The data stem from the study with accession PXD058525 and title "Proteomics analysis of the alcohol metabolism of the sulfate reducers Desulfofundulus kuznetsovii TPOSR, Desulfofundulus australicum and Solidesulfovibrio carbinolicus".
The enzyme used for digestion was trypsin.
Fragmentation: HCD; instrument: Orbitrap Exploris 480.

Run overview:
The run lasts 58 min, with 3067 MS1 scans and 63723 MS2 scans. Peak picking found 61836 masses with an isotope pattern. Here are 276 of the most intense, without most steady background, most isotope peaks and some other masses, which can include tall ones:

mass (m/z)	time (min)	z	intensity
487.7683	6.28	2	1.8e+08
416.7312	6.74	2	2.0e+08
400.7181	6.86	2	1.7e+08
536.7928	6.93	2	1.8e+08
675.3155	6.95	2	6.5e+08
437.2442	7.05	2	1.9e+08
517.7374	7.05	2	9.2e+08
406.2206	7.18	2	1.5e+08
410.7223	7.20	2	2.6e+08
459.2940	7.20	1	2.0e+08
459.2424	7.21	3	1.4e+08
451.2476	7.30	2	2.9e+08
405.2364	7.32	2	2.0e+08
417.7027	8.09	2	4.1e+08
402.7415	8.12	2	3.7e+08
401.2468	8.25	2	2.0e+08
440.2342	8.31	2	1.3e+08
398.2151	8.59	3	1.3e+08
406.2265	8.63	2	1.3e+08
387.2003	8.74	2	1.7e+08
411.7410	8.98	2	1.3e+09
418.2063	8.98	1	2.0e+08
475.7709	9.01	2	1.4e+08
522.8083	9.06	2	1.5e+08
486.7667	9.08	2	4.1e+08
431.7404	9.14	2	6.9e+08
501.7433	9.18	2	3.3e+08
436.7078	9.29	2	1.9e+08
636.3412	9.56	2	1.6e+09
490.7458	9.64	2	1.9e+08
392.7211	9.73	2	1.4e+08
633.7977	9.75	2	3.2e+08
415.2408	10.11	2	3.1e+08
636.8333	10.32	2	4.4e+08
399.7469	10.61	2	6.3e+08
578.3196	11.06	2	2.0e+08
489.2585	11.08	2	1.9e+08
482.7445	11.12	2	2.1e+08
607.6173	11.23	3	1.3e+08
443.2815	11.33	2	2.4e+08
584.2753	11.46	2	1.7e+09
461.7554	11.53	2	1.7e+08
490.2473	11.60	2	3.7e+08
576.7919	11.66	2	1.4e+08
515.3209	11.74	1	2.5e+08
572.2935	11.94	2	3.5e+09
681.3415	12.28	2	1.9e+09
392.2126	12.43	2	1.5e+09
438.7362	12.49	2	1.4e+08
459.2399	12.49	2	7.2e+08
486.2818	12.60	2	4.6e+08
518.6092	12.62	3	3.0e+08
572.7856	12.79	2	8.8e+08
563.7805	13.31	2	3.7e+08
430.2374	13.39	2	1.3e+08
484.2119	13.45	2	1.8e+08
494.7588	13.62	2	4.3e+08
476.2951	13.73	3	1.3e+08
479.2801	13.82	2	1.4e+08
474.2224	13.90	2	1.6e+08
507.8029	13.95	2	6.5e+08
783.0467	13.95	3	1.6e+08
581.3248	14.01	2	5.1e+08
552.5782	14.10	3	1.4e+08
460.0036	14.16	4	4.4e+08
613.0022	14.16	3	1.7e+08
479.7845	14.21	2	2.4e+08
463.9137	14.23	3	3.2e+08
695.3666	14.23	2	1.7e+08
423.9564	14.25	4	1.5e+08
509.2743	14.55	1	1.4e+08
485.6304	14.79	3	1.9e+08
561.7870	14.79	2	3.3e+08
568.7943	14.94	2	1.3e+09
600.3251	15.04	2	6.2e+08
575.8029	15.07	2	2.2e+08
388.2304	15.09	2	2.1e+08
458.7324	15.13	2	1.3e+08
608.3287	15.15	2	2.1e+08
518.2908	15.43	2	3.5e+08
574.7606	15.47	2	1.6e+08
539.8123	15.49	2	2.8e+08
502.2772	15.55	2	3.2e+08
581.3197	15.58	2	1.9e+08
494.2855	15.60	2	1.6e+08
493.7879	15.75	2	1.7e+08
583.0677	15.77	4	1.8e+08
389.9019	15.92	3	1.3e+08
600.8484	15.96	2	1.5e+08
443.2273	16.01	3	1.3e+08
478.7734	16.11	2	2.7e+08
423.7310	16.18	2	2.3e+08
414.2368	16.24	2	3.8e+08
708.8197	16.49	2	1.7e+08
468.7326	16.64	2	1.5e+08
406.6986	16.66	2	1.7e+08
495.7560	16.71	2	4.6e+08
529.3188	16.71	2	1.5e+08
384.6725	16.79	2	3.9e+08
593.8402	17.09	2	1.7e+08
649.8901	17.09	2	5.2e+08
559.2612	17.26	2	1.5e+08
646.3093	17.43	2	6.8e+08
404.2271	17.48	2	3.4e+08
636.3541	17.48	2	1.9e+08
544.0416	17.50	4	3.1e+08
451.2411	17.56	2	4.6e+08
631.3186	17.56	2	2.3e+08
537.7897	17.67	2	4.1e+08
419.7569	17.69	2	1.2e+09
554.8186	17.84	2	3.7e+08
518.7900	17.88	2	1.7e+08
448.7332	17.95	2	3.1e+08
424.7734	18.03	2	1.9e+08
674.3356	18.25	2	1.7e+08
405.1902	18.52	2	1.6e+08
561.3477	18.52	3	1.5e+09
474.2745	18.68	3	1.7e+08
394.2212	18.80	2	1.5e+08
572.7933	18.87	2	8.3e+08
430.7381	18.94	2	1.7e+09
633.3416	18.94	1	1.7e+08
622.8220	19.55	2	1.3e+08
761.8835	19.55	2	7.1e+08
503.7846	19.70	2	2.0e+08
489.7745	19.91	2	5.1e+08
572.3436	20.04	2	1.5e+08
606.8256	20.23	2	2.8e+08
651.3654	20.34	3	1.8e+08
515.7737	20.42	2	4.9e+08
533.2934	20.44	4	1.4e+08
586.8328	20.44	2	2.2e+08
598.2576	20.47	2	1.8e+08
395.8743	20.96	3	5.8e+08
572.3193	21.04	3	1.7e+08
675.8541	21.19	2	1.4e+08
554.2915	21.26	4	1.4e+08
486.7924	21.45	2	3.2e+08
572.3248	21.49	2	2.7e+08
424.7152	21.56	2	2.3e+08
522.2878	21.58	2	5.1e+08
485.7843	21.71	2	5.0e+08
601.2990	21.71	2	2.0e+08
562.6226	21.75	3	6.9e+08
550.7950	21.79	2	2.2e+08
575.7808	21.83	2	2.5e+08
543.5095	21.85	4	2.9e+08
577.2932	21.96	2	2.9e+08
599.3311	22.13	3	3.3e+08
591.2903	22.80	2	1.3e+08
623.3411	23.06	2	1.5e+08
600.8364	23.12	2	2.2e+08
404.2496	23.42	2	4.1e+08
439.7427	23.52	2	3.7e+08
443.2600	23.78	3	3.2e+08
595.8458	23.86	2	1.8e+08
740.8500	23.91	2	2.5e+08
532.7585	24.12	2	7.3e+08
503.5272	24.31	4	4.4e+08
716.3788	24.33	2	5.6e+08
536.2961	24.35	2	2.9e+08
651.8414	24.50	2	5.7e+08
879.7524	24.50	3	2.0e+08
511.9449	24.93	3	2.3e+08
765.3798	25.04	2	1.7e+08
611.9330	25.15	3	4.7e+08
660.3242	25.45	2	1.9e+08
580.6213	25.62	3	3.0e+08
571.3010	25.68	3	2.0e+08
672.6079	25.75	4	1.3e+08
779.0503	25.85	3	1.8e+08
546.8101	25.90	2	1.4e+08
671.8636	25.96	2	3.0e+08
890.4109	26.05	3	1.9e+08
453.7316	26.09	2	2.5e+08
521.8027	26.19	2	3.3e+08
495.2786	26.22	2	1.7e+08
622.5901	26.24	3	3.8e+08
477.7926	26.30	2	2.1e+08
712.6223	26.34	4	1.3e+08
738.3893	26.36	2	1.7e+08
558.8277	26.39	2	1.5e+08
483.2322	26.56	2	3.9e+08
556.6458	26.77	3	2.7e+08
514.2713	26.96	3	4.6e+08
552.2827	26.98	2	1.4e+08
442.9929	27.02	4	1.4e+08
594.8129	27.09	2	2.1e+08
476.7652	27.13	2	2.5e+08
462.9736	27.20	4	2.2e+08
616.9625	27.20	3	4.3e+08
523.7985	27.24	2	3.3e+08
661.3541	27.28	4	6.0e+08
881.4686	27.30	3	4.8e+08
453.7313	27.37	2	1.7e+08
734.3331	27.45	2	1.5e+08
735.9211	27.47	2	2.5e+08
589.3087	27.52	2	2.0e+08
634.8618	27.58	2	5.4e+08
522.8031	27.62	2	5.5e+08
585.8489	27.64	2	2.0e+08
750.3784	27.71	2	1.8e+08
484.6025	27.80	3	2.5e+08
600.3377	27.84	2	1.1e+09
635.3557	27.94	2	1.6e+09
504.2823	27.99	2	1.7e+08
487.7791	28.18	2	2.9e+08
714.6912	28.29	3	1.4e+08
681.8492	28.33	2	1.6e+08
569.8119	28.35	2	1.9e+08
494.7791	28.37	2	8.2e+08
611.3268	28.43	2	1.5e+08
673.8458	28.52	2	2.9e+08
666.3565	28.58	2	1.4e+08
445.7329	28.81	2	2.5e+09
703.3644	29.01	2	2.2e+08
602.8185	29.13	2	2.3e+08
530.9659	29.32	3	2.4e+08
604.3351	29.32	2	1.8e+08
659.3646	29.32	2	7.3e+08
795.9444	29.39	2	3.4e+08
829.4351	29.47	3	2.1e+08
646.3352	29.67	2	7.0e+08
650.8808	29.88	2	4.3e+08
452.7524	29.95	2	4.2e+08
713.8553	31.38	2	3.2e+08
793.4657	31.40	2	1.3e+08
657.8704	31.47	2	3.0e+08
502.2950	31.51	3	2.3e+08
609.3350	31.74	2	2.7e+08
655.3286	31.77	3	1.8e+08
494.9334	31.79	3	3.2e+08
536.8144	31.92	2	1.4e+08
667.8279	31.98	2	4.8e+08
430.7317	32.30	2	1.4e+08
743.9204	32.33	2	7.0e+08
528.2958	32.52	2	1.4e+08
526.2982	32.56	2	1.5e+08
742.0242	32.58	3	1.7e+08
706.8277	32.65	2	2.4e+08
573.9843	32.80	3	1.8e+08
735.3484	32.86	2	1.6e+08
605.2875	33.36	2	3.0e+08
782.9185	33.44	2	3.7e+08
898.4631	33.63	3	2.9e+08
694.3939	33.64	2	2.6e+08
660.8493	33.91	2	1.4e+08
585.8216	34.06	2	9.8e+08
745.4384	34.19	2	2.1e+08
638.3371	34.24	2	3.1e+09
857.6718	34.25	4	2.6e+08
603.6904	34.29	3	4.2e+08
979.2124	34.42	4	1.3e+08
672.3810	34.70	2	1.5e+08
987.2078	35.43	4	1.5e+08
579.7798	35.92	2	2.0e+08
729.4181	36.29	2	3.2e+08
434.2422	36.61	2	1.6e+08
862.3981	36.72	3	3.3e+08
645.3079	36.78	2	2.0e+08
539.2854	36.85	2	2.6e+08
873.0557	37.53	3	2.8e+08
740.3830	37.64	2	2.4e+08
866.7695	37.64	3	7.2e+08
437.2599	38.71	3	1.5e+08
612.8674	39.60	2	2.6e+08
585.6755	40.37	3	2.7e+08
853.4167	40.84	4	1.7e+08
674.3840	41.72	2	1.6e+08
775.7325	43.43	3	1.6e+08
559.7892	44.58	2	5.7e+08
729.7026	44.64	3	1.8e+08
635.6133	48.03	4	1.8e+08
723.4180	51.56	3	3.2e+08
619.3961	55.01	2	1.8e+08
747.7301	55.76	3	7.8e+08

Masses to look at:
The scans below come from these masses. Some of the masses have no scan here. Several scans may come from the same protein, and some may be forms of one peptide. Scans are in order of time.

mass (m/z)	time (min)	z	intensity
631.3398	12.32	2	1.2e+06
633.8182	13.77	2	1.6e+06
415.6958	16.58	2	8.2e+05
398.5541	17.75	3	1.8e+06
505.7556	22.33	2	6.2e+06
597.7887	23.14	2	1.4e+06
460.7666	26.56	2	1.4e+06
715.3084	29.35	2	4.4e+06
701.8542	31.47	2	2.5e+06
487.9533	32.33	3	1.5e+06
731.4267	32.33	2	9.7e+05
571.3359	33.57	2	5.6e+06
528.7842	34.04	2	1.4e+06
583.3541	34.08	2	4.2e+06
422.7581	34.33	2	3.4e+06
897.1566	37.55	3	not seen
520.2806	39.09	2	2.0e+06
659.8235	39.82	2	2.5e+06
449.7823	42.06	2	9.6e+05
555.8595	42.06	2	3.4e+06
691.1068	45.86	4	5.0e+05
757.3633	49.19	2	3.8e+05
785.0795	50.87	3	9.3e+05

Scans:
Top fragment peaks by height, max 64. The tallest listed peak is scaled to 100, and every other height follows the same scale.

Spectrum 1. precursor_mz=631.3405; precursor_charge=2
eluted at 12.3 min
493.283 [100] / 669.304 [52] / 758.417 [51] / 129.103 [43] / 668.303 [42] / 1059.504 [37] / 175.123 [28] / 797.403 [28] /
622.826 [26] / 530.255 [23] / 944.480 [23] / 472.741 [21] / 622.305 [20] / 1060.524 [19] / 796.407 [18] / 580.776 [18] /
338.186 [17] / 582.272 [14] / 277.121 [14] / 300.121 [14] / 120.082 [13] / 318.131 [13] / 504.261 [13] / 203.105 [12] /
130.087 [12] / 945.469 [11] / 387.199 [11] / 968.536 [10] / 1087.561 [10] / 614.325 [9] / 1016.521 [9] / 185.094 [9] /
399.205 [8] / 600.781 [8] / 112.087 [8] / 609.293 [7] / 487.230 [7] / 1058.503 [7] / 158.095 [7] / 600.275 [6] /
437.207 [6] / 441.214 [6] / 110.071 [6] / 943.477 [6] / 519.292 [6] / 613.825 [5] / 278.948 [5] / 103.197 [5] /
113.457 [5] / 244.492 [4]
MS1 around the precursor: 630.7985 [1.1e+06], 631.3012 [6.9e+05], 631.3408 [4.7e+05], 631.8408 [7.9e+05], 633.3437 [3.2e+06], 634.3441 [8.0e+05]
Identified fragments: 175.123 = y1 | 519.292 = y5 | 758.417 = y8 | 493.283 = y10^2+ | 277.121 = b2 | 504.261 = b4 | 1016.521 = b10 | 1087.561 = b11 | 158.095 = y1-NH3 | 968.536 = y10-NH3 | 487.230 = b4-NH3 | 622.826 = precursor-NH3^2+ | 112.087 = immonium R-NH3 | 120.082 = immonium F
Rank 1: FEARPAASSVAR
P(correct): 0.90
Protein: Peptidase M16 (C3Y92_01585, A0A4P6HFW0, Solidesulfovibrio carbinolicus)

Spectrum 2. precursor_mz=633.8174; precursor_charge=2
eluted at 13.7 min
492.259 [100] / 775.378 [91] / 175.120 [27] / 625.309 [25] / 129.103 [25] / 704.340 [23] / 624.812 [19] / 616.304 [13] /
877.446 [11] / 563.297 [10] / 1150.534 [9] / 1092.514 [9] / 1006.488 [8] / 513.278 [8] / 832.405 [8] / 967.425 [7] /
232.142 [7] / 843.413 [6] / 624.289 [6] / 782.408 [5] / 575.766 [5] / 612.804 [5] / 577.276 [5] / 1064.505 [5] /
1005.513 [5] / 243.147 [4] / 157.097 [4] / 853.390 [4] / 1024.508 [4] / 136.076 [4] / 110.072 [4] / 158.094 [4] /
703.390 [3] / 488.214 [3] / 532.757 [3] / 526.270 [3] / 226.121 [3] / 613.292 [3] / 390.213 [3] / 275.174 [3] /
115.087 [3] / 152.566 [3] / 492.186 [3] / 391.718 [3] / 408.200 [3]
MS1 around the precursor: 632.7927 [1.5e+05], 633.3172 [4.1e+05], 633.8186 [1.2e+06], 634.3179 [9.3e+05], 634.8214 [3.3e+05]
Identified fragments: 175.120 = y1 | 492.259 = y4 | 704.340 = y6 | 157.097 = b2 | 563.297 = b5 | 775.378 = b7 | 832.405 = b8 | 1092.514 = b10 | 158.094 = y1-NH3 | 843.413 = y7-NH3 | 1006.488 = y8-NH3 | 1150.534 = y10-NH3 | 575.766 = y10-NH3^2+ | 226.121 = b3-H2O | 129.103 = a2 | 624.812 = precursor-H2O^2+ | 625.309 = precursor-NH3^2+ | 136.076 = immonium Y
Rank 1: VGSYRPDGPYR
P(correct): 0.98
Protein: Inositol-1-monophosphatase (C3Y92_08360, A0A4V0YQR7, Solidesulfovibrio carbinolicus)

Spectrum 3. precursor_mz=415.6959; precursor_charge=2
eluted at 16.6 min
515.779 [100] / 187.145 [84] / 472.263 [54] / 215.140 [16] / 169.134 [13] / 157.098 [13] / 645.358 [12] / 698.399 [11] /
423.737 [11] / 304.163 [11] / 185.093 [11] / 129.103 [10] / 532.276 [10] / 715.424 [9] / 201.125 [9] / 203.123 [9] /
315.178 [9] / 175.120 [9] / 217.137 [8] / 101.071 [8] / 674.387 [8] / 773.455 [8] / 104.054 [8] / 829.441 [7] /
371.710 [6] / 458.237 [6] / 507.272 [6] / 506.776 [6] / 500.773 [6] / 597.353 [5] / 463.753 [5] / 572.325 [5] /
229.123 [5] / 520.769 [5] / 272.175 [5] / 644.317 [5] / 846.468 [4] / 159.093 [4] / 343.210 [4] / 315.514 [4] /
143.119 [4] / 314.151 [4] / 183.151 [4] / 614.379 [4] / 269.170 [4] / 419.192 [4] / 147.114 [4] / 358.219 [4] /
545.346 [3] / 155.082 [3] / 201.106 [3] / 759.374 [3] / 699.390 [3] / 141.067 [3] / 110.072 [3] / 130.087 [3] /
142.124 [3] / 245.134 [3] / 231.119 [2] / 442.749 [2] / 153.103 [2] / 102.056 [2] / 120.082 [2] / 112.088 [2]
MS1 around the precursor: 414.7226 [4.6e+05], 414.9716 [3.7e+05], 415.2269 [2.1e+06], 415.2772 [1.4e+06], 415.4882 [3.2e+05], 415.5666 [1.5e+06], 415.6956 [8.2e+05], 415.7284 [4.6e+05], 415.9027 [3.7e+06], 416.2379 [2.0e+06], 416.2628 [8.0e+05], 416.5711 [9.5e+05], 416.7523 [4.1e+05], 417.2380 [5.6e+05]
Identified fragments: 175.120 = y1 | 272.175 = y2 | 343.210 = y3 | 458.237 = y4 | 644.317 = y5 | 314.151 = y5-NH3^2+ | 112.088 = immonium R-NH3 | 159.093 = immonium W
Rank 1: ADWDAPR
P(correct): 0.90
Protein: Inositol-1-monophosphatase (C3Y92_08360, A0A4V0YQR7, Solidesulfovibrio carbinolicus)

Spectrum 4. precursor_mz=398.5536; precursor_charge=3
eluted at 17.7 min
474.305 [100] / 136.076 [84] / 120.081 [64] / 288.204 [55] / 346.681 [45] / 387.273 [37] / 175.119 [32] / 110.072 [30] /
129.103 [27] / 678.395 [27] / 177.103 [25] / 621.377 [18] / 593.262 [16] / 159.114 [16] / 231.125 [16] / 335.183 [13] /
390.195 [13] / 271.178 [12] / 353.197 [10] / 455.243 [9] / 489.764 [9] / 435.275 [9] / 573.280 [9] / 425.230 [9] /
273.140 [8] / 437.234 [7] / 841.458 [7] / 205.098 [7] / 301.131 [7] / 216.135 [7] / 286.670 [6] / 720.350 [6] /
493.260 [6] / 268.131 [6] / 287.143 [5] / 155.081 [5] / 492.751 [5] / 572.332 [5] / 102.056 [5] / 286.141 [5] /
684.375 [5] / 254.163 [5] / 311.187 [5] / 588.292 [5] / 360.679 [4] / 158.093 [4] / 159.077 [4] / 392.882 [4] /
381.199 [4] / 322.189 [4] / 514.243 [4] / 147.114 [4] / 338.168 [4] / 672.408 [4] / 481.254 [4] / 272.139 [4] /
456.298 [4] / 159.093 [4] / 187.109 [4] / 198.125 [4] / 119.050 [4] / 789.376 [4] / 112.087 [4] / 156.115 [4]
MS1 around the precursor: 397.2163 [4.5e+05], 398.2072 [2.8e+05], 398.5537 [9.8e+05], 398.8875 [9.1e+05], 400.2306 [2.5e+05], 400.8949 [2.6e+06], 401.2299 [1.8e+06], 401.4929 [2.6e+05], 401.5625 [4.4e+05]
Identified fragments: 175.119 = y1 | 288.204 = y2 | 387.273 = y3 | 474.305 = y4 | 621.377 = y5 | 678.395 = y6 | 841.458 = y7 | 489.764 = y8^2+ | 216.135 = b2 | 353.197 = b3 | 177.103 = b3^2+ | 573.280 = b5 | 287.143 = b5^2+ | 720.350 = b6 | 360.679 = b6^2+ | 158.093 = y1-NH3 | 271.178 = y2-NH3 | 456.298 = y4-H2O | 481.254 = y8-NH3^2+ | 198.125 = b2-H2O | 335.183 = b3-H2O | 789.376 = b7-H2O | 392.882 = precursor-NH3^3+ | 159.114 = int SV-CO | 187.109 = int SV | 205.098 = int GF | 301.131 = int HY | 110.072 = immonium H | 112.087 = immonium R-NH3 | 120.081 = immonium F | 136.076 = immonium Y
Rank 1: SKHYGFSVLR
P(correct): 0.99
Protein: Peptidase M16 (C3Y92_01585, A0A4P6HFW0, Solidesulfovibrio carbinolicus)
Looks chimeric with: RPGNYQATEHLFR, charge 4, m/z 397.96; its peaks: 254.163 = b2 | 311.187 = b3 | 322.189 = y2 | 425.230 = b4 | 435.275 = y3 | 572.332 = y4 | 588.292 = b5

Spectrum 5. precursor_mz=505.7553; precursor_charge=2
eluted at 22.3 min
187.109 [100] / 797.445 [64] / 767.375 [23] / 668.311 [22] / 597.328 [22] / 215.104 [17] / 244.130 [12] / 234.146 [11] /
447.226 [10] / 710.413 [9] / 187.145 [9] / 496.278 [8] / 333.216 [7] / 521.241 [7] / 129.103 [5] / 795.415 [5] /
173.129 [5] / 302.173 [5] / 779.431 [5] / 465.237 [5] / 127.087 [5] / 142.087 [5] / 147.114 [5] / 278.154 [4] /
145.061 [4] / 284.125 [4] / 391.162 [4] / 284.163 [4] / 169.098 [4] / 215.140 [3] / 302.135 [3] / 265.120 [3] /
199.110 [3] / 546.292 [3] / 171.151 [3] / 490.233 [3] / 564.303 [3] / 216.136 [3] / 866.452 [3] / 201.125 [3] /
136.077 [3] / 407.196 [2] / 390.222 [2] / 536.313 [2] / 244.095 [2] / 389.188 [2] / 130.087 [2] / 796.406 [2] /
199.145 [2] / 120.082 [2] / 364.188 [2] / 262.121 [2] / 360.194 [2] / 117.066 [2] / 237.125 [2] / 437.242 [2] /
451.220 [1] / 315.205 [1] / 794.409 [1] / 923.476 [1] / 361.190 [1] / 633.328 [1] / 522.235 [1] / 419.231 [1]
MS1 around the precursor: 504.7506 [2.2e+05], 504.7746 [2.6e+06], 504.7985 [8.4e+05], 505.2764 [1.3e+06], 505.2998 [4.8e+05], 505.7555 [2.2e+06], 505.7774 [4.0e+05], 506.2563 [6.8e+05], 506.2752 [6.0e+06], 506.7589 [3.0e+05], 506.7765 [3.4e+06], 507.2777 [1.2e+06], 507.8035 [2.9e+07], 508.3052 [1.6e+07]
Identified fragments: 147.114 = y1 | 278.154 = y2 | 407.196 = y3 | 521.241 = y4 | 668.311 = y5 | 767.375 = y6 | 866.452 = y7 | 923.476 = y8 | 145.061 = b2 | 244.130 = b3 | 129.103 = y1-H2O | 130.087 = y1-NH3 | 389.188 = y3-H2O | 117.066 = a2 | 216.136 = a3 | 361.190 = int VFN | 391.162 = int FNE | 490.233 = int VFNE | 120.082 = immonium F
Rank 1: SGVVFNEMK
P(correct): 0.99
Protein: Peptidase M16 (C3Y92_01585, A0A4P6HFW0, Solidesulfovibrio carbinolicus)
Looks chimeric with: DVSLTYVSK, charge 2, m/z 506.28; its peaks: 215.104 = b2 | 234.146 = y2 | 302.135 = b3 | 333.216 = y3 | 496.278 = y4 | 597.328 = y5 | 710.413 = y6 | 797.445 = y7

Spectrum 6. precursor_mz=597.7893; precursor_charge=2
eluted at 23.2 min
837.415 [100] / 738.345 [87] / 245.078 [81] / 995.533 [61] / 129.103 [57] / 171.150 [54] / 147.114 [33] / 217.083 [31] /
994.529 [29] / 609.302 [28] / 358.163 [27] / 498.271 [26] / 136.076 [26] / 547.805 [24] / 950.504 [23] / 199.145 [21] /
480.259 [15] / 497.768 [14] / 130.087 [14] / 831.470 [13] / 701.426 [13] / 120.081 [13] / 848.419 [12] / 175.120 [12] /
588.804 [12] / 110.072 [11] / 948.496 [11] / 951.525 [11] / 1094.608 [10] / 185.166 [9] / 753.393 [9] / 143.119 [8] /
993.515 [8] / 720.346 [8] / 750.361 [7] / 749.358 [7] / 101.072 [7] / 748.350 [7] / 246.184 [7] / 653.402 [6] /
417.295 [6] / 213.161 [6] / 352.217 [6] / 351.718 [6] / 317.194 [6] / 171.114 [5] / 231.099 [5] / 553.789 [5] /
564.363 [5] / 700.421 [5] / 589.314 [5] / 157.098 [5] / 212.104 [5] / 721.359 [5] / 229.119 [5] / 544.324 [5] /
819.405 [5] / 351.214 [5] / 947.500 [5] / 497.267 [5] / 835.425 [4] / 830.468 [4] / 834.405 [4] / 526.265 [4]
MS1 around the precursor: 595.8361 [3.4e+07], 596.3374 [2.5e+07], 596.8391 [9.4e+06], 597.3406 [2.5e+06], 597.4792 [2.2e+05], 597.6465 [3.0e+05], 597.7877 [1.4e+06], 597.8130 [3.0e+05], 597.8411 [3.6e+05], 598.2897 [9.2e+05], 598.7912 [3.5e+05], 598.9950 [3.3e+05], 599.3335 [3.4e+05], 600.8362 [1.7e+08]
Identified fragments: 175.120 = y1 | 317.194 = y3 | 480.259 = y4 | 609.302 = y5 | 738.345 = y6 | 837.415 = y7 | 950.504 = y8 | 245.078 = b2 | 358.163 = b3 | 819.405 = y7-H2O | 217.083 = a2 | 185.166 = int IV-CO | 213.161 = int IV | 229.119 = int VE | 136.076 = immonium Y
Rank 1: DEIVEEYAAR
P(correct): 0.99
Protein: Peptidase M16 (C3Y92_01585, A0A4P6HFW0, Solidesulfovibrio carbinolicus)

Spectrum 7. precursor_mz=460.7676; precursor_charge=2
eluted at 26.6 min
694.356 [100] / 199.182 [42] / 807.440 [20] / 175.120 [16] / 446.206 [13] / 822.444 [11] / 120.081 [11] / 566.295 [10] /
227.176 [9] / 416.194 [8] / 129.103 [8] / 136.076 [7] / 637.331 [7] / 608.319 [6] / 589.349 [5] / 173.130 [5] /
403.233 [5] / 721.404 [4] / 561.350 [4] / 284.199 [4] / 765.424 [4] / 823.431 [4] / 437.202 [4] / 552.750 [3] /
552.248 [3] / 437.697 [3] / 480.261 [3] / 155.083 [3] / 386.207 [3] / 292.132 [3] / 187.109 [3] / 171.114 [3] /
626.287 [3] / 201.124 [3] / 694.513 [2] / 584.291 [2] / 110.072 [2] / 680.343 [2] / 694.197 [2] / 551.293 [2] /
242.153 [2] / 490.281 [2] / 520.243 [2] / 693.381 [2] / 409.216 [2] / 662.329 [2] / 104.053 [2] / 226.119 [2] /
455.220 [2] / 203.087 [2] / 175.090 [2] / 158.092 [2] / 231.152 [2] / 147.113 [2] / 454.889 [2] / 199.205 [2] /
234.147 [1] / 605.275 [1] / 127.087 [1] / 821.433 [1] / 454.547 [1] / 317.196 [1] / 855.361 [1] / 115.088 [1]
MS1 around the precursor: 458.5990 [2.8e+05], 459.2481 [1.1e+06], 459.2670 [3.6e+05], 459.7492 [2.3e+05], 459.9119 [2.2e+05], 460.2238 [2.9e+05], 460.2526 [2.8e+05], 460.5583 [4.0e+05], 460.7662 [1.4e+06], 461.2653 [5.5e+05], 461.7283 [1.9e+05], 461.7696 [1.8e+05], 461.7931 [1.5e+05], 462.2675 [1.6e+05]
Identified fragments: 175.120 = y1 | 403.233 = y3 | 566.295 = y4 | 637.331 = y5 | 694.356 = y6 | 807.440 = y7 | 227.176 = b2 | 284.199 = b3 | 158.092 = y1-NH3 | 386.207 = y3-NH3 | 199.182 = a2 | 171.114 = int LG | 242.153 = int LGA | 292.132 = int GAY | 136.076 = immonium Y
Rank 1: LLGAYLDR
P(correct): 0.99
Protein: Peptidase M16 (C3Y92_01585, A0A4P6HFW0, Solidesulfovibrio carbinolicus)

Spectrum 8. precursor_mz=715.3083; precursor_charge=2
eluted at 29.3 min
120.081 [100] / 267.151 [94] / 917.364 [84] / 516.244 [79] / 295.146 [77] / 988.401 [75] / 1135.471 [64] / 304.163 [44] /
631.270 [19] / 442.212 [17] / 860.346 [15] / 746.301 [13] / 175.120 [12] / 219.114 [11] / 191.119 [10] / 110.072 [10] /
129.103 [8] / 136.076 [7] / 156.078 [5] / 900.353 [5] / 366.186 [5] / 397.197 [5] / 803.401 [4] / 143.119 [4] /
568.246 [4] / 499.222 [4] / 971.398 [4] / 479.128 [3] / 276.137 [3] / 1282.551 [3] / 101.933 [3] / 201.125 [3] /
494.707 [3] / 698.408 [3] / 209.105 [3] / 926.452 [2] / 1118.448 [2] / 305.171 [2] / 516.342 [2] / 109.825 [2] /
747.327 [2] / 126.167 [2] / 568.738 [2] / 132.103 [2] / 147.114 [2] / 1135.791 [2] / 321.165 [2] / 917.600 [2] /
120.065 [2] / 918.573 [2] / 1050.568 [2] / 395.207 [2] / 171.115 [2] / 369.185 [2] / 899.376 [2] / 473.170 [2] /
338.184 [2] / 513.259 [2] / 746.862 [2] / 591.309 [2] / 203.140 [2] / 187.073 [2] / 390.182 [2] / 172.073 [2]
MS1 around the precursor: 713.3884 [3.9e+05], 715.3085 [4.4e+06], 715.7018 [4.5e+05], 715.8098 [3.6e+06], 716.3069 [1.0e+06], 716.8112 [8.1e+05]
Identified fragments: 175.120 = y1 | 304.163 = y2 | 516.244 = y4 | 631.270 = y5 | 746.301 = y6 | 860.346 = y7 | 917.364 = y8 | 988.401 = y9 | 494.707 = y9^2+ | 1135.471 = y10 | 568.246 = y10^2+ | 1282.551 = y11 | 295.146 = b2 | 442.212 = b3 | 513.259 = b4 | 499.222 = y4-NH3 | 1118.448 = y10-NH3 | 267.151 = a2 | 172.073 = int GN | 191.119 = int FA-CO | 219.114 = int FA | 276.137 = int FAG | 366.186 = int FFA | 390.182 = int FAGN | 120.081 = immonium F
Rank 1: FFFAGNDDPDER
P(correct): 0.99
Protein: Peptidase M16 (C3Y92_01585, A0A4P6HFW0, Solidesulfovibrio carbinolicus)

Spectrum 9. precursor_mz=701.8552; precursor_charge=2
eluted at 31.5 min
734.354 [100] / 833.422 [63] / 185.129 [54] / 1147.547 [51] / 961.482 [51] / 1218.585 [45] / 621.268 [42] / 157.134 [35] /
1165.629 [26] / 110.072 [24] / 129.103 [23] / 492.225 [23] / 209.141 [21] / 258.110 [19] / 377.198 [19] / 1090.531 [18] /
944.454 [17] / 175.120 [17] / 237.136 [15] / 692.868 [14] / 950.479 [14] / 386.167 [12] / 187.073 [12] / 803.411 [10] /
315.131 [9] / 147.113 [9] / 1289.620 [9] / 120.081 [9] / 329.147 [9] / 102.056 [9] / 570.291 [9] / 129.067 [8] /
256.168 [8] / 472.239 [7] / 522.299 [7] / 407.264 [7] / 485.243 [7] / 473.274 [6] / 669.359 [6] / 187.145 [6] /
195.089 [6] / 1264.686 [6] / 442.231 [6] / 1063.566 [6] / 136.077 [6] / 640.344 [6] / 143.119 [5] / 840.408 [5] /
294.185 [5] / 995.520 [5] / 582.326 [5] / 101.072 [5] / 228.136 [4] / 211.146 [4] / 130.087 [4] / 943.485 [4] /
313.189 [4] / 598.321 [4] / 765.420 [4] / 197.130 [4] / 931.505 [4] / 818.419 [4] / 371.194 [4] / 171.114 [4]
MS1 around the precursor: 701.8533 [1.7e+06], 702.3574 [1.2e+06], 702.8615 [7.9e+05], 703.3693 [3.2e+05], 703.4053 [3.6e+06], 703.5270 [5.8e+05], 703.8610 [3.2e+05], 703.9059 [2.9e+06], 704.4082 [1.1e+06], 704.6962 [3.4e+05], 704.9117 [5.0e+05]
Identified fragments: 175.120 = y1 | 377.198 = y3 | 492.225 = y4 | 621.268 = y5 | 734.354 = y6 | 833.422 = y7 | 961.482 = y8 | 1090.531 = y9 | 1147.547 = y10 | 1218.585 = y11 | 1289.620 = y12 | 185.129 = b2 | 256.168 = b3 | 313.189 = b4 | 442.231 = b5 | 570.291 = b6 | 669.359 = b7 | 944.454 = y8-NH3 | 472.239 = y8-H2O^2+ | 765.420 = b8-NH3 | 157.134 = a2 | 129.067 = int AG | 187.073 = int GE | 228.136 = int QV | 258.110 = int EQ | 315.131 = int GEQ | 329.147 = int AAGE | 386.167 = int AGEQ | 101.072 = immonium Q | 102.056 = immonium E
Rank 1: LAAGEQVLEDAMR
P(correct): 0.99
Protein: Peptidase M16 (C3Y92_01585, A0A4P6HFW0, Solidesulfovibrio carbinolicus)

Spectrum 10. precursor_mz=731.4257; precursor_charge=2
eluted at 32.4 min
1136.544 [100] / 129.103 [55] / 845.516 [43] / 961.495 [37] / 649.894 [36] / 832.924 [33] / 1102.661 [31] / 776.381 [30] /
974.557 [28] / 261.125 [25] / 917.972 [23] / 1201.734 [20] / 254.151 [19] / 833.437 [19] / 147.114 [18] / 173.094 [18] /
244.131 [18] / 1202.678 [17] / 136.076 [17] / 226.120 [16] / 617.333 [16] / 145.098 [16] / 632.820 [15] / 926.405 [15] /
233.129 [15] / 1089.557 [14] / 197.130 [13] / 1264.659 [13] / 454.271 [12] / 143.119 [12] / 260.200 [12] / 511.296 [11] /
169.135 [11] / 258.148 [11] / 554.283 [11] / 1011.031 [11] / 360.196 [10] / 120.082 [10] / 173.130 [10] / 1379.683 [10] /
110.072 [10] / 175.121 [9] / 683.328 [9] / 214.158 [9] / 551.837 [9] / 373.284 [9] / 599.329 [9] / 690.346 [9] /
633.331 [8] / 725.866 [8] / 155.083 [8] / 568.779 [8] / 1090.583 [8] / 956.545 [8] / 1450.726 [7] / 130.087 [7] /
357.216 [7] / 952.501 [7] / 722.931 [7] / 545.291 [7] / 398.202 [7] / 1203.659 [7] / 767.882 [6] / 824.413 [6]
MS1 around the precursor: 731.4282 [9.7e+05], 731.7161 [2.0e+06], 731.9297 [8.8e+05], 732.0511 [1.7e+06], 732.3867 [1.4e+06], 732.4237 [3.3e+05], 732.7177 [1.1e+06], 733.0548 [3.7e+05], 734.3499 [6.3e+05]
Identified fragments: 147.114 = y1 | 260.200 = y2 | 373.284 = y3 | 845.516 = y7 | 974.557 = y8 | 1102.661 = y9 | 551.837 = y9^2+ | 1201.734 = y10 | 649.894 = y11^2+ | 261.125 = b2 | 360.196 = b3 | 617.333 = b5 | 1089.557 = b9 | 545.291 = b9^2+ | 1202.678 = b10 | 129.103 = y1-H2O | 130.087 = y1-NH3 | 956.545 = y8-H2O | 599.329 = b5-H2O | 233.129 = a2 | 357.216 = int VKE | 454.271 = int PVKE | 120.082 = immonium F | 136.076 = immonium Y
Rank 1: YPVKEPFVELLK
P(correct): 0.99
Protein: Peptidase M16 (C3Y92_01585, A0A4P6HFW0, Solidesulfovibrio carbinolicus)
Looks chimeric with: ATVSGILTADKPINEEMFTR, charge 3, m/z 731.72; its peaks: 173.094 = b2 | 175.121 = y1 | 554.283 = y4 | 683.328 = y5 | 1136.544 = y9 | 1379.683 = y11

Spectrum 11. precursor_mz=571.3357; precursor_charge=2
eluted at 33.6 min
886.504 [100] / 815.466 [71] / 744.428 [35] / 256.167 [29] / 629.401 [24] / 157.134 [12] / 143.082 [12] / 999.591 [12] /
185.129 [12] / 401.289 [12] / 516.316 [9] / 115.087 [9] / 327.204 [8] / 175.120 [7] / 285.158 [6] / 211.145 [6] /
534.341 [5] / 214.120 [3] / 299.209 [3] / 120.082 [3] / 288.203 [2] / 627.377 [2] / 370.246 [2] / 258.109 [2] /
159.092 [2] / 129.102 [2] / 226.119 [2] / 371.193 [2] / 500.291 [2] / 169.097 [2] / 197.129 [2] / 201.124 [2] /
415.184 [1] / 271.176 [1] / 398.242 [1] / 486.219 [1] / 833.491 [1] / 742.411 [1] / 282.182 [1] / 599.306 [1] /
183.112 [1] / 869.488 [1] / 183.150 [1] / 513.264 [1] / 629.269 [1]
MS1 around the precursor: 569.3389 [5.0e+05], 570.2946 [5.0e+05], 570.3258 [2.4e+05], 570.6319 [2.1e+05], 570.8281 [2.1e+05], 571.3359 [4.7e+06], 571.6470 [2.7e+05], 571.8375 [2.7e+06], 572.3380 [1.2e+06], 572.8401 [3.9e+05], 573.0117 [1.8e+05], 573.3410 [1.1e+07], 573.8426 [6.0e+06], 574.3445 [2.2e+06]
Identified fragments: 175.120 = y1 | 288.203 = y2 | 401.289 = y3 | 516.316 = y4 | 629.401 = y5 | 744.428 = y6 | 815.466 = y7 | 886.504 = y8 | 999.591 = y9 | 143.082 = b2 | 256.167 = b3 | 327.204 = b4 | 398.242 = b5 | 513.264 = b6 | 271.176 = y2-NH3 | 115.087 = a2 | 299.209 = a4 | 370.246 = a5 | 157.134 = int AI-CO | 185.129 = int AI | 258.109 = int AAD | 371.193 = int IAAD | 415.184 = int ADLD
Rank 1: AAIAADLDILR
P(correct): 0.99
Protein: Peptidase M16 (C3Y92_01585, A0A4P6HFW0, Solidesulfovibrio carbinolicus)

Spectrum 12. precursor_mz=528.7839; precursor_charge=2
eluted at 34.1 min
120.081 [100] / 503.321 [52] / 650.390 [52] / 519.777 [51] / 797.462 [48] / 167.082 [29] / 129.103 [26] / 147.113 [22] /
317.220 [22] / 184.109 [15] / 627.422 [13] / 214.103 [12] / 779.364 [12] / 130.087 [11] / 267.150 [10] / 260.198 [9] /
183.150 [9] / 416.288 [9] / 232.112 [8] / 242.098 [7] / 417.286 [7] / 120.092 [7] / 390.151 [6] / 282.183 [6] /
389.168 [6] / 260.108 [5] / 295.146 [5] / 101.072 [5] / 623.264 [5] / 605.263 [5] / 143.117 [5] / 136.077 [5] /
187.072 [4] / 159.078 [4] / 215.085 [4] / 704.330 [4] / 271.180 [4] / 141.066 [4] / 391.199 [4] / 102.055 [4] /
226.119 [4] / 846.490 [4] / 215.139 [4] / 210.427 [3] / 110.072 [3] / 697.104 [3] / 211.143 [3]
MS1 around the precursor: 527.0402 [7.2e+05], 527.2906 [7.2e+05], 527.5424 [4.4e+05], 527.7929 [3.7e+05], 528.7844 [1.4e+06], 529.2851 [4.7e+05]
Identified fragments: 147.113 = y1 | 260.198 = y2 | 317.220 = y3 | 416.288 = y4 | 503.321 = y5 | 650.390 = y6 | 797.462 = y7 | 260.108 = b2 | 129.103 = y1-H2O | 130.087 = y1-NH3 | 242.098 = b2-H2O | 389.168 = b3-H2O | 390.151 = b3-NH3 | 623.264 = b5-H2O | 779.364 = b7-H2O | 101.072 = a1 | 232.112 = a2 | 519.777 = precursor-H2O^2+ | 267.150 = int FF-CO | 295.146 = int FF | 391.199 = int FSVG | 120.081 = immonium F
Rank 1: QMFFSVGLK
P(correct): 0.99
Protein: Peptidase M16 (C3Y92_01585, A0A4P6HFW0, Solidesulfovibrio carbinolicus)

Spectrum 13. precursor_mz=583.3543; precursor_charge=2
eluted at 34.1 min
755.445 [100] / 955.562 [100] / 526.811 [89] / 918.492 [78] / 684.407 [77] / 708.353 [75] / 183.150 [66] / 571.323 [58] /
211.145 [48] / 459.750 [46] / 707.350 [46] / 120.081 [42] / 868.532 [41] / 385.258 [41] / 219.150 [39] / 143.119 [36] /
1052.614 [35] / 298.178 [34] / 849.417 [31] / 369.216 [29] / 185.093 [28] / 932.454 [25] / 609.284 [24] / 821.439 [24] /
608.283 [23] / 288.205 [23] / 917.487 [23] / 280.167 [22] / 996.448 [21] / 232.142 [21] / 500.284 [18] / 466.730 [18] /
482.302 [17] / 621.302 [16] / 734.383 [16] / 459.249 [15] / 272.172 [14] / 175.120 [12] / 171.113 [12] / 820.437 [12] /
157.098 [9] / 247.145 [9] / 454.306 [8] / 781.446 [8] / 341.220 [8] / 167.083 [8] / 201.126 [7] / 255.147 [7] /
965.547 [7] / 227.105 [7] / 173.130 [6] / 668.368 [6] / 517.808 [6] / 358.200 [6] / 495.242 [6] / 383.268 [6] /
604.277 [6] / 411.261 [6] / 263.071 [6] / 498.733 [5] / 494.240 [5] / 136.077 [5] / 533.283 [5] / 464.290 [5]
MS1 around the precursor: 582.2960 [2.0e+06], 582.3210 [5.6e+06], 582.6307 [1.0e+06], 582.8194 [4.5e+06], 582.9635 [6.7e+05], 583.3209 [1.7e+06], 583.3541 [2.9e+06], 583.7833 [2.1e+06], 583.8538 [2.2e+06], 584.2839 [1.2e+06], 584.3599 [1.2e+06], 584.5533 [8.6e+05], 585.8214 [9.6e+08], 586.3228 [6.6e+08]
Identified fragments: 175.120 = y1 | 272.172 = y2 | 385.258 = y3 | 500.284 = y4 | 571.323 = y5 | 684.407 = y6 | 755.445 = y7 | 868.532 = y8 | 955.562 = y9 | 1052.614 = y10 | 526.811 = y10^2+ | 211.145 = b2 | 298.178 = b3 | 411.261 = b4 | 482.302 = b5 | 781.446 = b8 | 255.147 = y2-NH3 | 517.808 = y10-H2O^2+ | 280.167 = b3-H2O | 464.290 = b5-H2O | 183.150 = a2 | 383.268 = a4 | 454.306 = a5 | 157.098 = int PS-CO | 167.083 = int PS-H2O | 173.130 = int SL-CO | 185.093 = int PS | 201.126 = int SL | 369.216 = int PSLA
Rank 1: IPSLALADLPR
P(correct): 0.99
Protein: Peptidase M16 (C3Y92_01585, A0A4P6HFW0, Solidesulfovibrio carbinolicus)
Looks chimeric with: VFPIVNFDGR, charge 2, m/z 582.32; its peaks: 232.142 = y2 | 247.145 = b2 | 494.240 = y4 | 608.283 = y5 | 707.350 = y6 | 820.437 = y7 | 917.487 = y8

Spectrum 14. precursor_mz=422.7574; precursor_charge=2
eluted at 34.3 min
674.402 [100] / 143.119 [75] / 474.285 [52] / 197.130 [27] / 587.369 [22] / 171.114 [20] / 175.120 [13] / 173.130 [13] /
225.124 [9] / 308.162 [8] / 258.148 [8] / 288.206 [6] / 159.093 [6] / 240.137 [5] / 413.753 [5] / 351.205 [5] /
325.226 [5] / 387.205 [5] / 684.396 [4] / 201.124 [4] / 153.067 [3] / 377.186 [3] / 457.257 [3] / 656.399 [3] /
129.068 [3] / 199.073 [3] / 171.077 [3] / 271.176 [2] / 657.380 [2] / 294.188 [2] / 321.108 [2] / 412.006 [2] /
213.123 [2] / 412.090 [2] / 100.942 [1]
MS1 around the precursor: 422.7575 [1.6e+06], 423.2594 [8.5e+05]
Identified fragments: 175.120 = y1 | 288.206 = y2 | 474.285 = y3 | 587.369 = y4 | 294.188 = y4^2+ | 674.402 = y5 | 171.114 = b2 | 258.148 = b3 | 271.176 = y2-NH3 | 457.257 = y3-NH3 | 656.399 = y5-H2O | 657.380 = y5-NH3 | 240.137 = b3-H2O | 143.119 = a2 | 413.753 = precursor-H2O^2+ | 173.130 = int LS-CO | 201.124 = int LS | 387.205 = int SLW | 159.093 = immonium W
Rank 1: GLSLWLR
P(correct): 0.99
Protein: Peptidase M16 (C3Y92_01585, A0A4P6HFW0, Solidesulfovibrio carbinolicus)

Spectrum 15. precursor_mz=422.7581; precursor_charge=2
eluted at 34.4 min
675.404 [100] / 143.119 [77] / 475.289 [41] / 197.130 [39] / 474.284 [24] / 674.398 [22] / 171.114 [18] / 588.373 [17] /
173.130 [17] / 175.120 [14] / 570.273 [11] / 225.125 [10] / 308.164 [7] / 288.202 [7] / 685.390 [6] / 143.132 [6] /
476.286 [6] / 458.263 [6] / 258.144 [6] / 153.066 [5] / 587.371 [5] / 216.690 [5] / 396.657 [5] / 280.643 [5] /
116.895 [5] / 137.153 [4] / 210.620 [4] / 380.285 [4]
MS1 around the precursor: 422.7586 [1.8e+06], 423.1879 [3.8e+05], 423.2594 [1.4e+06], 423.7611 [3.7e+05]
Same precursor as scan 14 and at about the same time. Shared peaks include that scan's b2, b3, y1, y2, y3, y4 and y5.
Identified fragments: 175.120 = y1 | 288.202 = y2 | 474.284 = y3 | 587.371 = y4 | 674.398 = y5 | 171.114 = b2 | 258.144 = b3 | 143.119 = a2
Rank 1: GLSLWLR
P(correct): 0.99
Protein: Peptidase M16 (C3Y92_01585, A0A4P6HFW0, Solidesulfovibrio carbinolicus)

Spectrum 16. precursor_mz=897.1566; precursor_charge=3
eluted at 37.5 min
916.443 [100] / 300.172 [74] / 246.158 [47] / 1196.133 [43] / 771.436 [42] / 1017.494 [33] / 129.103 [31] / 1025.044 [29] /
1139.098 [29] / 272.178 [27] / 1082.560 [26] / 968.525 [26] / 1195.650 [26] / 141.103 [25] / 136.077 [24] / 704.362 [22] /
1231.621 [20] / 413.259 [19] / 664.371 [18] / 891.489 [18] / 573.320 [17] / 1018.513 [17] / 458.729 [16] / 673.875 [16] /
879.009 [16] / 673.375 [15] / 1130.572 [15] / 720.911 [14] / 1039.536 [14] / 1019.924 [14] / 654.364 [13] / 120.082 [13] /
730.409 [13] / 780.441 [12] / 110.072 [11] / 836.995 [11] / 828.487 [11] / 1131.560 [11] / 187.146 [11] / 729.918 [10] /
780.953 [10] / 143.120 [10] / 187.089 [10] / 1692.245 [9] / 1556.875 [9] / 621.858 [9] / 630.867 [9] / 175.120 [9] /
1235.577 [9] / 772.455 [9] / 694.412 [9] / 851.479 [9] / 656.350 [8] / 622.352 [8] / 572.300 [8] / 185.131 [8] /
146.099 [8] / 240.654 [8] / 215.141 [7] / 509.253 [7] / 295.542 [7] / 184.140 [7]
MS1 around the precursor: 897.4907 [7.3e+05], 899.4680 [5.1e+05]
Identified fragments: 175.120 = y1 | 246.158 = y2 | 704.362 = y6 | 916.443 = y8 | 458.729 = y8^2+ | 1017.494 = y9 | 509.253 = y9^2+ | 1130.572 = y10 | 1231.621 = y11 | 1025.044 = y18^2+ | 1082.560 = y19^2+ | 1139.098 = y20^2+ | 1195.650 = y21^2+ | 300.172 = b2 | 413.259 = b3 | 573.320 = b9^2+ | 673.375 = b11^2+ | 729.918 = b12^2+ | 780.441 = b13^2+ | 836.995 = b14^2+ | 664.371 = b11-H2O^2+ | 720.911 = b12-H2O^2+ | 771.436 = b13-H2O^2+ | 828.487 = b14-NH3^2+ | 879.009 = b15-NH3^2+ | 272.178 = a2 | 891.489 = precursor-NH3^3+ | 187.146 = int TL-CO | 215.141 = int TL | 110.072 = immonium H | 673.875 = b11^2+ M+1
Rank 1: LWLLDNPHRVTLTLTPDTELDAR
P(correct): 0.99
Protein: Peptidase M16 (C3Y92_01585, A0A4P6HFW0, Solidesulfovibrio carbinolicus)

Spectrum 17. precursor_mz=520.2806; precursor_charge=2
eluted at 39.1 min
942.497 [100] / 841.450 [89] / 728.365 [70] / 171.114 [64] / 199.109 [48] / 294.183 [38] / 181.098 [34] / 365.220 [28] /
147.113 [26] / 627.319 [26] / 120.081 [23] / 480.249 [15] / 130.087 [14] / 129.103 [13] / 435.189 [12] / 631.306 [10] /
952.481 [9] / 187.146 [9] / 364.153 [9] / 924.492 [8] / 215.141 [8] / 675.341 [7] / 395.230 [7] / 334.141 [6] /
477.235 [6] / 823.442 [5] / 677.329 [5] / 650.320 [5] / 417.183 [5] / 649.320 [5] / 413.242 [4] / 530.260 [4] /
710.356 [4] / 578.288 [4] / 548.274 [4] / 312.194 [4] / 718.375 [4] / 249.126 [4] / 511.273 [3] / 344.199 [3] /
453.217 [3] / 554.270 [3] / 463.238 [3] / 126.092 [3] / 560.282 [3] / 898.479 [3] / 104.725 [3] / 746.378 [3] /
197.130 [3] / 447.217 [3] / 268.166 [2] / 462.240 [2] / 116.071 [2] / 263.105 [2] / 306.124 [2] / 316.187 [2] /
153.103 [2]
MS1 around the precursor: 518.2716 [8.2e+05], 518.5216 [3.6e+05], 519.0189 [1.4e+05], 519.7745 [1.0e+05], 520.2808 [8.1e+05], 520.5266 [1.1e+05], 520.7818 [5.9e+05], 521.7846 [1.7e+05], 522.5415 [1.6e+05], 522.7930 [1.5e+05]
Identified fragments: 147.113 = y1 | 294.183 = y2 | 365.220 = y3 | 480.249 = y4 | 627.319 = y5 | 728.365 = y6 | 841.450 = y7 | 942.497 = y8 | 199.109 = b2 | 312.194 = b3 | 413.242 = b4 | 675.341 = b6 | 746.378 = b7 | 129.103 = y1-H2O | 130.087 = y1-NH3 | 462.240 = y4-H2O | 710.356 = y6-H2O | 823.442 = y7-H2O | 924.492 = y8-H2O | 463.238 = y8-NH3^2+ | 181.098 = b2-H2O | 395.230 = b4-H2O | 171.114 = a2 | 511.273 = precursor-H2O^2+ | 187.146 = int TL-CO | 197.130 = int TL-H2O | 215.141 = int TL | 249.126 = int TF | 263.105 = int FD | 316.187 = int TLT | 334.141 = int FDA | 364.153 = int TFD | 435.189 = int TFDA | 477.235 = int LTFD | 120.081 = immonium F
Rank 1: PTLTFDAFK
P(correct): 0.99
Protein: Peptidase M16 (C3Y92_01585, A0A4P6HFW0, Solidesulfovibrio carbinolicus)

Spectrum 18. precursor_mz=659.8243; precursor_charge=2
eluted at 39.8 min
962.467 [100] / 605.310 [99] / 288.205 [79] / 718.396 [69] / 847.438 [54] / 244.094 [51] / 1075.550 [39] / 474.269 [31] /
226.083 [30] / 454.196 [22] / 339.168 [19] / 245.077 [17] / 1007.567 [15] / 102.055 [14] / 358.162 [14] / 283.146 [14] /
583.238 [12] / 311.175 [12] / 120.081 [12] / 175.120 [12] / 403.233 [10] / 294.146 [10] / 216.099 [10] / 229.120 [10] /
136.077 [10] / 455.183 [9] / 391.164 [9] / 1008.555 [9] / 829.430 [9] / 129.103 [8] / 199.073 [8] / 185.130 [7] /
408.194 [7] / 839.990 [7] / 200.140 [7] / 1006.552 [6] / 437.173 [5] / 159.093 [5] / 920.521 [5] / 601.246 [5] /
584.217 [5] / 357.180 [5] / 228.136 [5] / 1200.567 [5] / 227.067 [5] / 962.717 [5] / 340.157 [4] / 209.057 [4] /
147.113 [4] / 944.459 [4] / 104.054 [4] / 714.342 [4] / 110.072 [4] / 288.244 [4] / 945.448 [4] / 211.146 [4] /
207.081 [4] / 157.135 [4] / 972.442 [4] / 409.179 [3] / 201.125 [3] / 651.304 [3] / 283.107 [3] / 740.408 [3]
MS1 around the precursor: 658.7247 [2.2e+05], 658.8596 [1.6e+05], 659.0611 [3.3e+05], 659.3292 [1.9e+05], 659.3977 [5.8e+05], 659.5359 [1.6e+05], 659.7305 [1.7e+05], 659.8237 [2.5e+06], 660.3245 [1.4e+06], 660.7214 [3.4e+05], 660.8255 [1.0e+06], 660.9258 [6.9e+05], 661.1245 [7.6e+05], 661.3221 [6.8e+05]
Identified fragments: 175.120 = y1 | 288.205 = y2 | 403.233 = y3 | 474.269 = y4 | 605.310 = y5 | 718.396 = y6 | 847.438 = y7 | 962.467 = y8 | 1075.550 = y9 | 244.094 = b2 | 357.180 = b3 | 601.246 = b5 | 714.342 = b6 | 829.430 = y7-H2O | 944.459 = y8-H2O | 945.448 = y8-NH3 | 226.083 = b2-H2O | 227.067 = b2-NH3 | 339.168 = b3-H2O | 340.157 = b3-NH3 | 454.196 = b4-H2O | 455.183 = b4-NH3 | 583.238 = b5-H2O | 584.217 = b5-NH3 | 102.055 = a1 | 216.099 = a2 | 651.304 = precursor-NH3^2+ | 200.140 = int NL-CO | 201.125 = int LD-CO | 228.136 = int NL | 229.120 = int LD | 245.077 = int DE | 358.162 = int LDE | 104.054 = immonium M
Rank 1: ENLDEIMADLR
P(correct): 0.99
Protein: Inositol-1-monophosphatase (C3Y92_08360, A0A4V0YQR7, Solidesulfovibrio carbinolicus)

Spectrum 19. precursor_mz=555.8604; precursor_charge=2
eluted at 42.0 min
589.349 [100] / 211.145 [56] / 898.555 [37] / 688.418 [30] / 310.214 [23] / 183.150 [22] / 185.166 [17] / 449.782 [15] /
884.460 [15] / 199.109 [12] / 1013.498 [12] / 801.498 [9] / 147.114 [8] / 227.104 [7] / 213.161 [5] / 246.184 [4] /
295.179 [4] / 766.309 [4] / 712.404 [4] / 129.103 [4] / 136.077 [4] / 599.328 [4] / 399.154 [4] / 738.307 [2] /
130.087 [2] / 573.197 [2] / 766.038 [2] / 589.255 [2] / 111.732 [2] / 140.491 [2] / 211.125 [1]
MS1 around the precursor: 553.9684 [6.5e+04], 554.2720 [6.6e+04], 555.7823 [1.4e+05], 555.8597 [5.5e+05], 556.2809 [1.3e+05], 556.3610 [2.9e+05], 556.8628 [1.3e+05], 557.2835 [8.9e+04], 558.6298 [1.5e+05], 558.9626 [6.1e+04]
Identified fragments: 589.349 = y5 | 295.179 = y5^2+ | 688.418 = y6 | 801.498 = y7 | 898.555 = y8 | 449.782 = y8^2+ | 213.161 = b2 | 310.214 = b3 | 185.166 = a2 | 183.150 = int PL-CO | 211.145 = int PL
Rank 1: LVPLVPLFGR
P(correct): 0.90
Protein: Peptidase M16 (C3Y92_01585, A0A4P6HFW0, Solidesulfovibrio carbinolicus)

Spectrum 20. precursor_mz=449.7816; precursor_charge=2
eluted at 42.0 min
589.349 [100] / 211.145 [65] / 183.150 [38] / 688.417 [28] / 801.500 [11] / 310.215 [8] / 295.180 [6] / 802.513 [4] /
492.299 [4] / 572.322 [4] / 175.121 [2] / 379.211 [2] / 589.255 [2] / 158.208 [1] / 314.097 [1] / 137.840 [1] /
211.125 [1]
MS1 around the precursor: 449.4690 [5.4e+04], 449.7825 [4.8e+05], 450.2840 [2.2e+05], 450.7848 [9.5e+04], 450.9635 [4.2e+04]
Against scan 19, the neutral mass is about 212.16 Da lighter. The two peak together, so the shorter may have broken off the longer in the ion source. Shared peaks include scan 19's y5, y5^2+, y6 and y7.
Identified fragments: 175.121 = y1 | 379.211 = y3 | 492.299 = y4 | 589.349 = y5 | 295.180 = y5^2+ | 688.417 = y6 | 801.500 = y7 | 211.145 = b2 | 310.215 = b3 | 572.322 = y5-NH3 | 183.150 = a2
Rank 1: PLVPLFGR
P(correct): 0.99
Protein: Peptidase M16 (C3Y92_01585, A0A4P6HFW0, Solidesulfovibrio carbinolicus)

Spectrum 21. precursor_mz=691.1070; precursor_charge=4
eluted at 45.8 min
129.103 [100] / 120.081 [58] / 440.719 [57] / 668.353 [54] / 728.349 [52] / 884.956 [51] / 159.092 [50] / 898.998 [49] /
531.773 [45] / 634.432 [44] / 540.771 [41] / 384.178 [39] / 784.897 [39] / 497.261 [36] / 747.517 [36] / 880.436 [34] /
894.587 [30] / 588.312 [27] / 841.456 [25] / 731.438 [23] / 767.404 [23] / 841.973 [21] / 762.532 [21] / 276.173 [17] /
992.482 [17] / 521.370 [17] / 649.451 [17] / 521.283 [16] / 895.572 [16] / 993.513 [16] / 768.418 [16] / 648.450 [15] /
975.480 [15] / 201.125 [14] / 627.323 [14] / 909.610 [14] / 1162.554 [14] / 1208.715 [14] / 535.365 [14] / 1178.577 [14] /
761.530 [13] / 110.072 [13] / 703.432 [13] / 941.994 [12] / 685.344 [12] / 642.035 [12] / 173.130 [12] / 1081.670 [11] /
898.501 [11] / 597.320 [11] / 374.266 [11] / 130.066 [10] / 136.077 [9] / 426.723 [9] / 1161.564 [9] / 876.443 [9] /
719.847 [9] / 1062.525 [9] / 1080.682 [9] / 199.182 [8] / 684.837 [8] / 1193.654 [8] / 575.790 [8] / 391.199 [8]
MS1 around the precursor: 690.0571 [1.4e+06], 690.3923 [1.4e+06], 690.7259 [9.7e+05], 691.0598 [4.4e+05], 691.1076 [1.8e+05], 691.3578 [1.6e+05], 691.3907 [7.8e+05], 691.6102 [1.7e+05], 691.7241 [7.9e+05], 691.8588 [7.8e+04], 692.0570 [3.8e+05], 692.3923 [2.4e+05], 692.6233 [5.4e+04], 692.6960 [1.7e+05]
Identified fragments: 521.283 = y5 | 668.353 = y6 | 627.323 = y11^2+ | 684.837 = y12^2+ | 728.349 = y13^2+ | 784.897 = y14^2+ | 884.956 = y16^2+ | 384.178 = b7^2+ | 880.436 = b8 | 440.719 = b8^2+ | 993.513 = b9 | 497.261 = b9^2+ | 540.771 = b10^2+ | 597.320 = b11^2+ | 719.847 = y13-NH3^2+ | 876.443 = y16-NH3^2+ | 1062.525 = b10-H2O | 531.773 = b10-H2O^2+ | 588.312 = b11-H2O^2+ | 173.130 = int LS-CO | 201.125 = int LS | 110.072 = immonium H | 120.081 = immonium F | 685.344 = y12^2+ M+1
Rank 1: HDRTGAELLSLISDDENKVFGAAFR
P(correct): 0.90
Protein: Peptidase M16 (C3Y92_01585, A0A4P6HFW0, Solidesulfovibrio carbinolicus)

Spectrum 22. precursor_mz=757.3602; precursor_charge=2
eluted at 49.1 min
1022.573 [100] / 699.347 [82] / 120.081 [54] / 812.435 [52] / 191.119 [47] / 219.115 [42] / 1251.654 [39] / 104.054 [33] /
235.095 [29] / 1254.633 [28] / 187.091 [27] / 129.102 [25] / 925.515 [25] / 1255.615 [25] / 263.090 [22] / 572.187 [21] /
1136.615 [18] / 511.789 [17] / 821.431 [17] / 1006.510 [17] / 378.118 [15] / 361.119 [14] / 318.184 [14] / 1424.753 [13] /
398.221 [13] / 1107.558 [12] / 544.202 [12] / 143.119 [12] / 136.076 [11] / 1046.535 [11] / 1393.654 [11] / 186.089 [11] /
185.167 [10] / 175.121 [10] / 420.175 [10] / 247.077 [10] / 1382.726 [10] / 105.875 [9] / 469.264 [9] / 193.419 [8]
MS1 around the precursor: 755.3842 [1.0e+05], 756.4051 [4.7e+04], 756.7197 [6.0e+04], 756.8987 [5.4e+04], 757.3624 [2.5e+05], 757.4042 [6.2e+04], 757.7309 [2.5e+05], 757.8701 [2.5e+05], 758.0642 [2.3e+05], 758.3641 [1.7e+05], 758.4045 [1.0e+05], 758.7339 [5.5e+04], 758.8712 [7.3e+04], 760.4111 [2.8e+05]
Identified fragments: 175.121 = y1 | 469.264 = y3 | 699.347 = y5 | 812.435 = y6 | 925.515 = y7 | 1022.573 = y8 | 511.789 = y8^2+ | 1136.615 = y9 | 1251.654 = y10 | 263.090 = b2 | 378.118 = b3 | 572.187 = b5-NH3 | 235.095 = a2 | 247.077 = int MD | 361.119 = int MDN | 104.054 = immonium M | 120.081 = immonium F
Rank 1: MMDNPLITEFFR
P(correct): 0.90
Protein: Cell fate regulator YlbF, YheA/YmcA/DUF963 family (Controls sporulation, competence, biofilm development) (SAMN02745219_00453, A0A1M6BMU0, Desulfofundulus thermosubterraneus)
Looks chimeric with: AFVETGQLGIFTNAYFLGGHK, charge 3, m/z 757.40; its peaks: 219.115 = b2 | 318.184 = b3 | 821.431 = y7 | 1006.510 = y9 | 1107.558 = y10 | 1254.633 = y11

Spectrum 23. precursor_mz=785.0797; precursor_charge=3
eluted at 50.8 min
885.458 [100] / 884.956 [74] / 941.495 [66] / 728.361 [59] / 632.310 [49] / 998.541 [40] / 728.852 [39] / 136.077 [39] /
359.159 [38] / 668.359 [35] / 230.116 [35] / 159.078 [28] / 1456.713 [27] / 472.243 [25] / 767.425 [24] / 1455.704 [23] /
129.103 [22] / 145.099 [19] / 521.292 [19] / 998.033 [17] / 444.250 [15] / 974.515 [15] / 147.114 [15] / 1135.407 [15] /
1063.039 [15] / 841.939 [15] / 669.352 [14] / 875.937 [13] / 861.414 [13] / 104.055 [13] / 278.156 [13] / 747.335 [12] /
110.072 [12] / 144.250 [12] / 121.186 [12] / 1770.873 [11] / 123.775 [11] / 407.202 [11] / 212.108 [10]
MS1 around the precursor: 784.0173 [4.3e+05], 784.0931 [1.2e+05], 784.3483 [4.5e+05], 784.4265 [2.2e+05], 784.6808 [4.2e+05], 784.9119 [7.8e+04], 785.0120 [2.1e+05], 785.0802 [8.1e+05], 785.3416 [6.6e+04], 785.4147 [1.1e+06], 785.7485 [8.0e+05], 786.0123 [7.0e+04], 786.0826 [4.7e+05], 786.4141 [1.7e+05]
Relative to scan 21, the neutral mass is about 408.18 Da lighter. The peaks in common include that scan's y5, y6, y13^2+ and y16^2+. Moved by the same mass: scan 21's b8 to 472.243 (b5 here).
Identified fragments: 521.292 = y5 | 668.359 = y6 | 767.425 = y7 | 1455.704 = y13 | 728.361 = y13^2+ | 884.956 = y16^2+ | 941.495 = y17^2+ | 998.033 = y18^2+ | 159.078 = b2 | 230.116 = b3 | 359.159 = b4 | 472.243 = b5 | 875.937 = y16-H2O^2+ | 212.108 = b3-H2O | 444.250 = a5 | 885.458 = y16^2+ M+1 | 1456.713 = y13 M+1
Rank 1: TGAELLSLISDDENKVFGAAFR
P(correct): 0.90
Protein: Peptidase M16 (C3Y92_01585, A0A4P6HFW0, Solidesulfovibrio carbinolicus)

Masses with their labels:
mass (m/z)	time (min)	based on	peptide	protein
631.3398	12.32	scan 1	FEARPAASSVAR	Peptidase M16 (A0A4P6HFW0)
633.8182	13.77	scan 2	VGSYRPDGPYR	Inositol-1-monophosphatase (A0A4V0YQR7)
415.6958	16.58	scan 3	ADWDAPR	Inositol-1-monophosphatase (A0A4V0YQR7)
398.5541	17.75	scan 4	SKHYGFSVLR	Peptidase M16 (A0A4P6HFW0)
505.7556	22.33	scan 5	SGVVFNEMK	Peptidase M16 (A0A4P6HFW0)
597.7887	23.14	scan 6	DEIVEEYAAR	Peptidase M16 (A0A4P6HFW0)
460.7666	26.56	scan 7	LLGAYLDR	Peptidase M16 (A0A4P6HFW0)
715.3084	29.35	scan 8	FFFAGNDDPDER	Peptidase M16 (A0A4P6HFW0)
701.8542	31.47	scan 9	LAAGEQVLEDAMR	Peptidase M16 (A0A4P6HFW0)
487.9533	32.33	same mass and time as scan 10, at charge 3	YPVKEPFVELLK	Peptidase M16 (A0A4P6HFW0)
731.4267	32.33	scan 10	YPVKEPFVELLK	Peptidase M16 (A0A4P6HFW0)
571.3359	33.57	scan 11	AAIAADLDILR	Peptidase M16 (A0A4P6HFW0)
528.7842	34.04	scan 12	QMFFSVGLK	Peptidase M16 (A0A4P6HFW0)
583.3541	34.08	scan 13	IPSLALADLPR	Peptidase M16 (A0A4P6HFW0)
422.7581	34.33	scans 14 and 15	GLSLWLR	Peptidase M16 (A0A4P6HFW0)
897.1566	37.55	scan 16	LWLLDNPHRVTLTLTPDTELDAR	Peptidase M16 (A0A4P6HFW0)
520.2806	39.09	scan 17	PTLTFDAFK	Peptidase M16 (A0A4P6HFW0)
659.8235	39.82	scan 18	ENLDEIMADLR	Inositol-1-monophosphatase (A0A4V0YQR7)
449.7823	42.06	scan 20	PLVPLFGR	Peptidase M16 (A0A4P6HFW0)
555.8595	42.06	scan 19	LVPLVPLFGR	Peptidase M16 (A0A4P6HFW0)
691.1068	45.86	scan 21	HDRTGAELLSLISDDENKVFGAAFR	Peptidase M16 (A0A4P6HFW0)
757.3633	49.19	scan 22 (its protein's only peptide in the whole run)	MMDNPLITEFFR	Cell fate regulator YlbF, YheA/YmcA/DUF963 family (Controls sporulation, competence, biofilm development) (A0A1M6BMU0) (rests on one peptide)
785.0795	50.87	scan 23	TGAELLSLISDDENKVFGAAFR	Peptidase M16 (A0A4P6HFW0)

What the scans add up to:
- Scans 1, 4, 5, 6, 7, 8, 9, 10, 11, 12, 13, 14, 15, 16, 17, 19, 20, 21 and 23: 18 peptides of Peptidase M16 (C3Y92_01585, A0A4P6HFW0, Solidesulfovibrio carbinolicus). These scans cover residues 2-21, 27-51, 75-86, 153-161, 197-205, 219-230, 233-252, 335-343, 396-402, 430-465, 487-497, 512-522 and 565-574 of its 970 residues.
- Scans 2, 3 and 18: 3 peptides of Inositol-1-monophosphatase (C3Y92_08360, A0A4V0YQR7, Solidesulfovibrio carbinolicus). These scans cover residues 26-32, 165-175 and 229-239 of its 262 residues.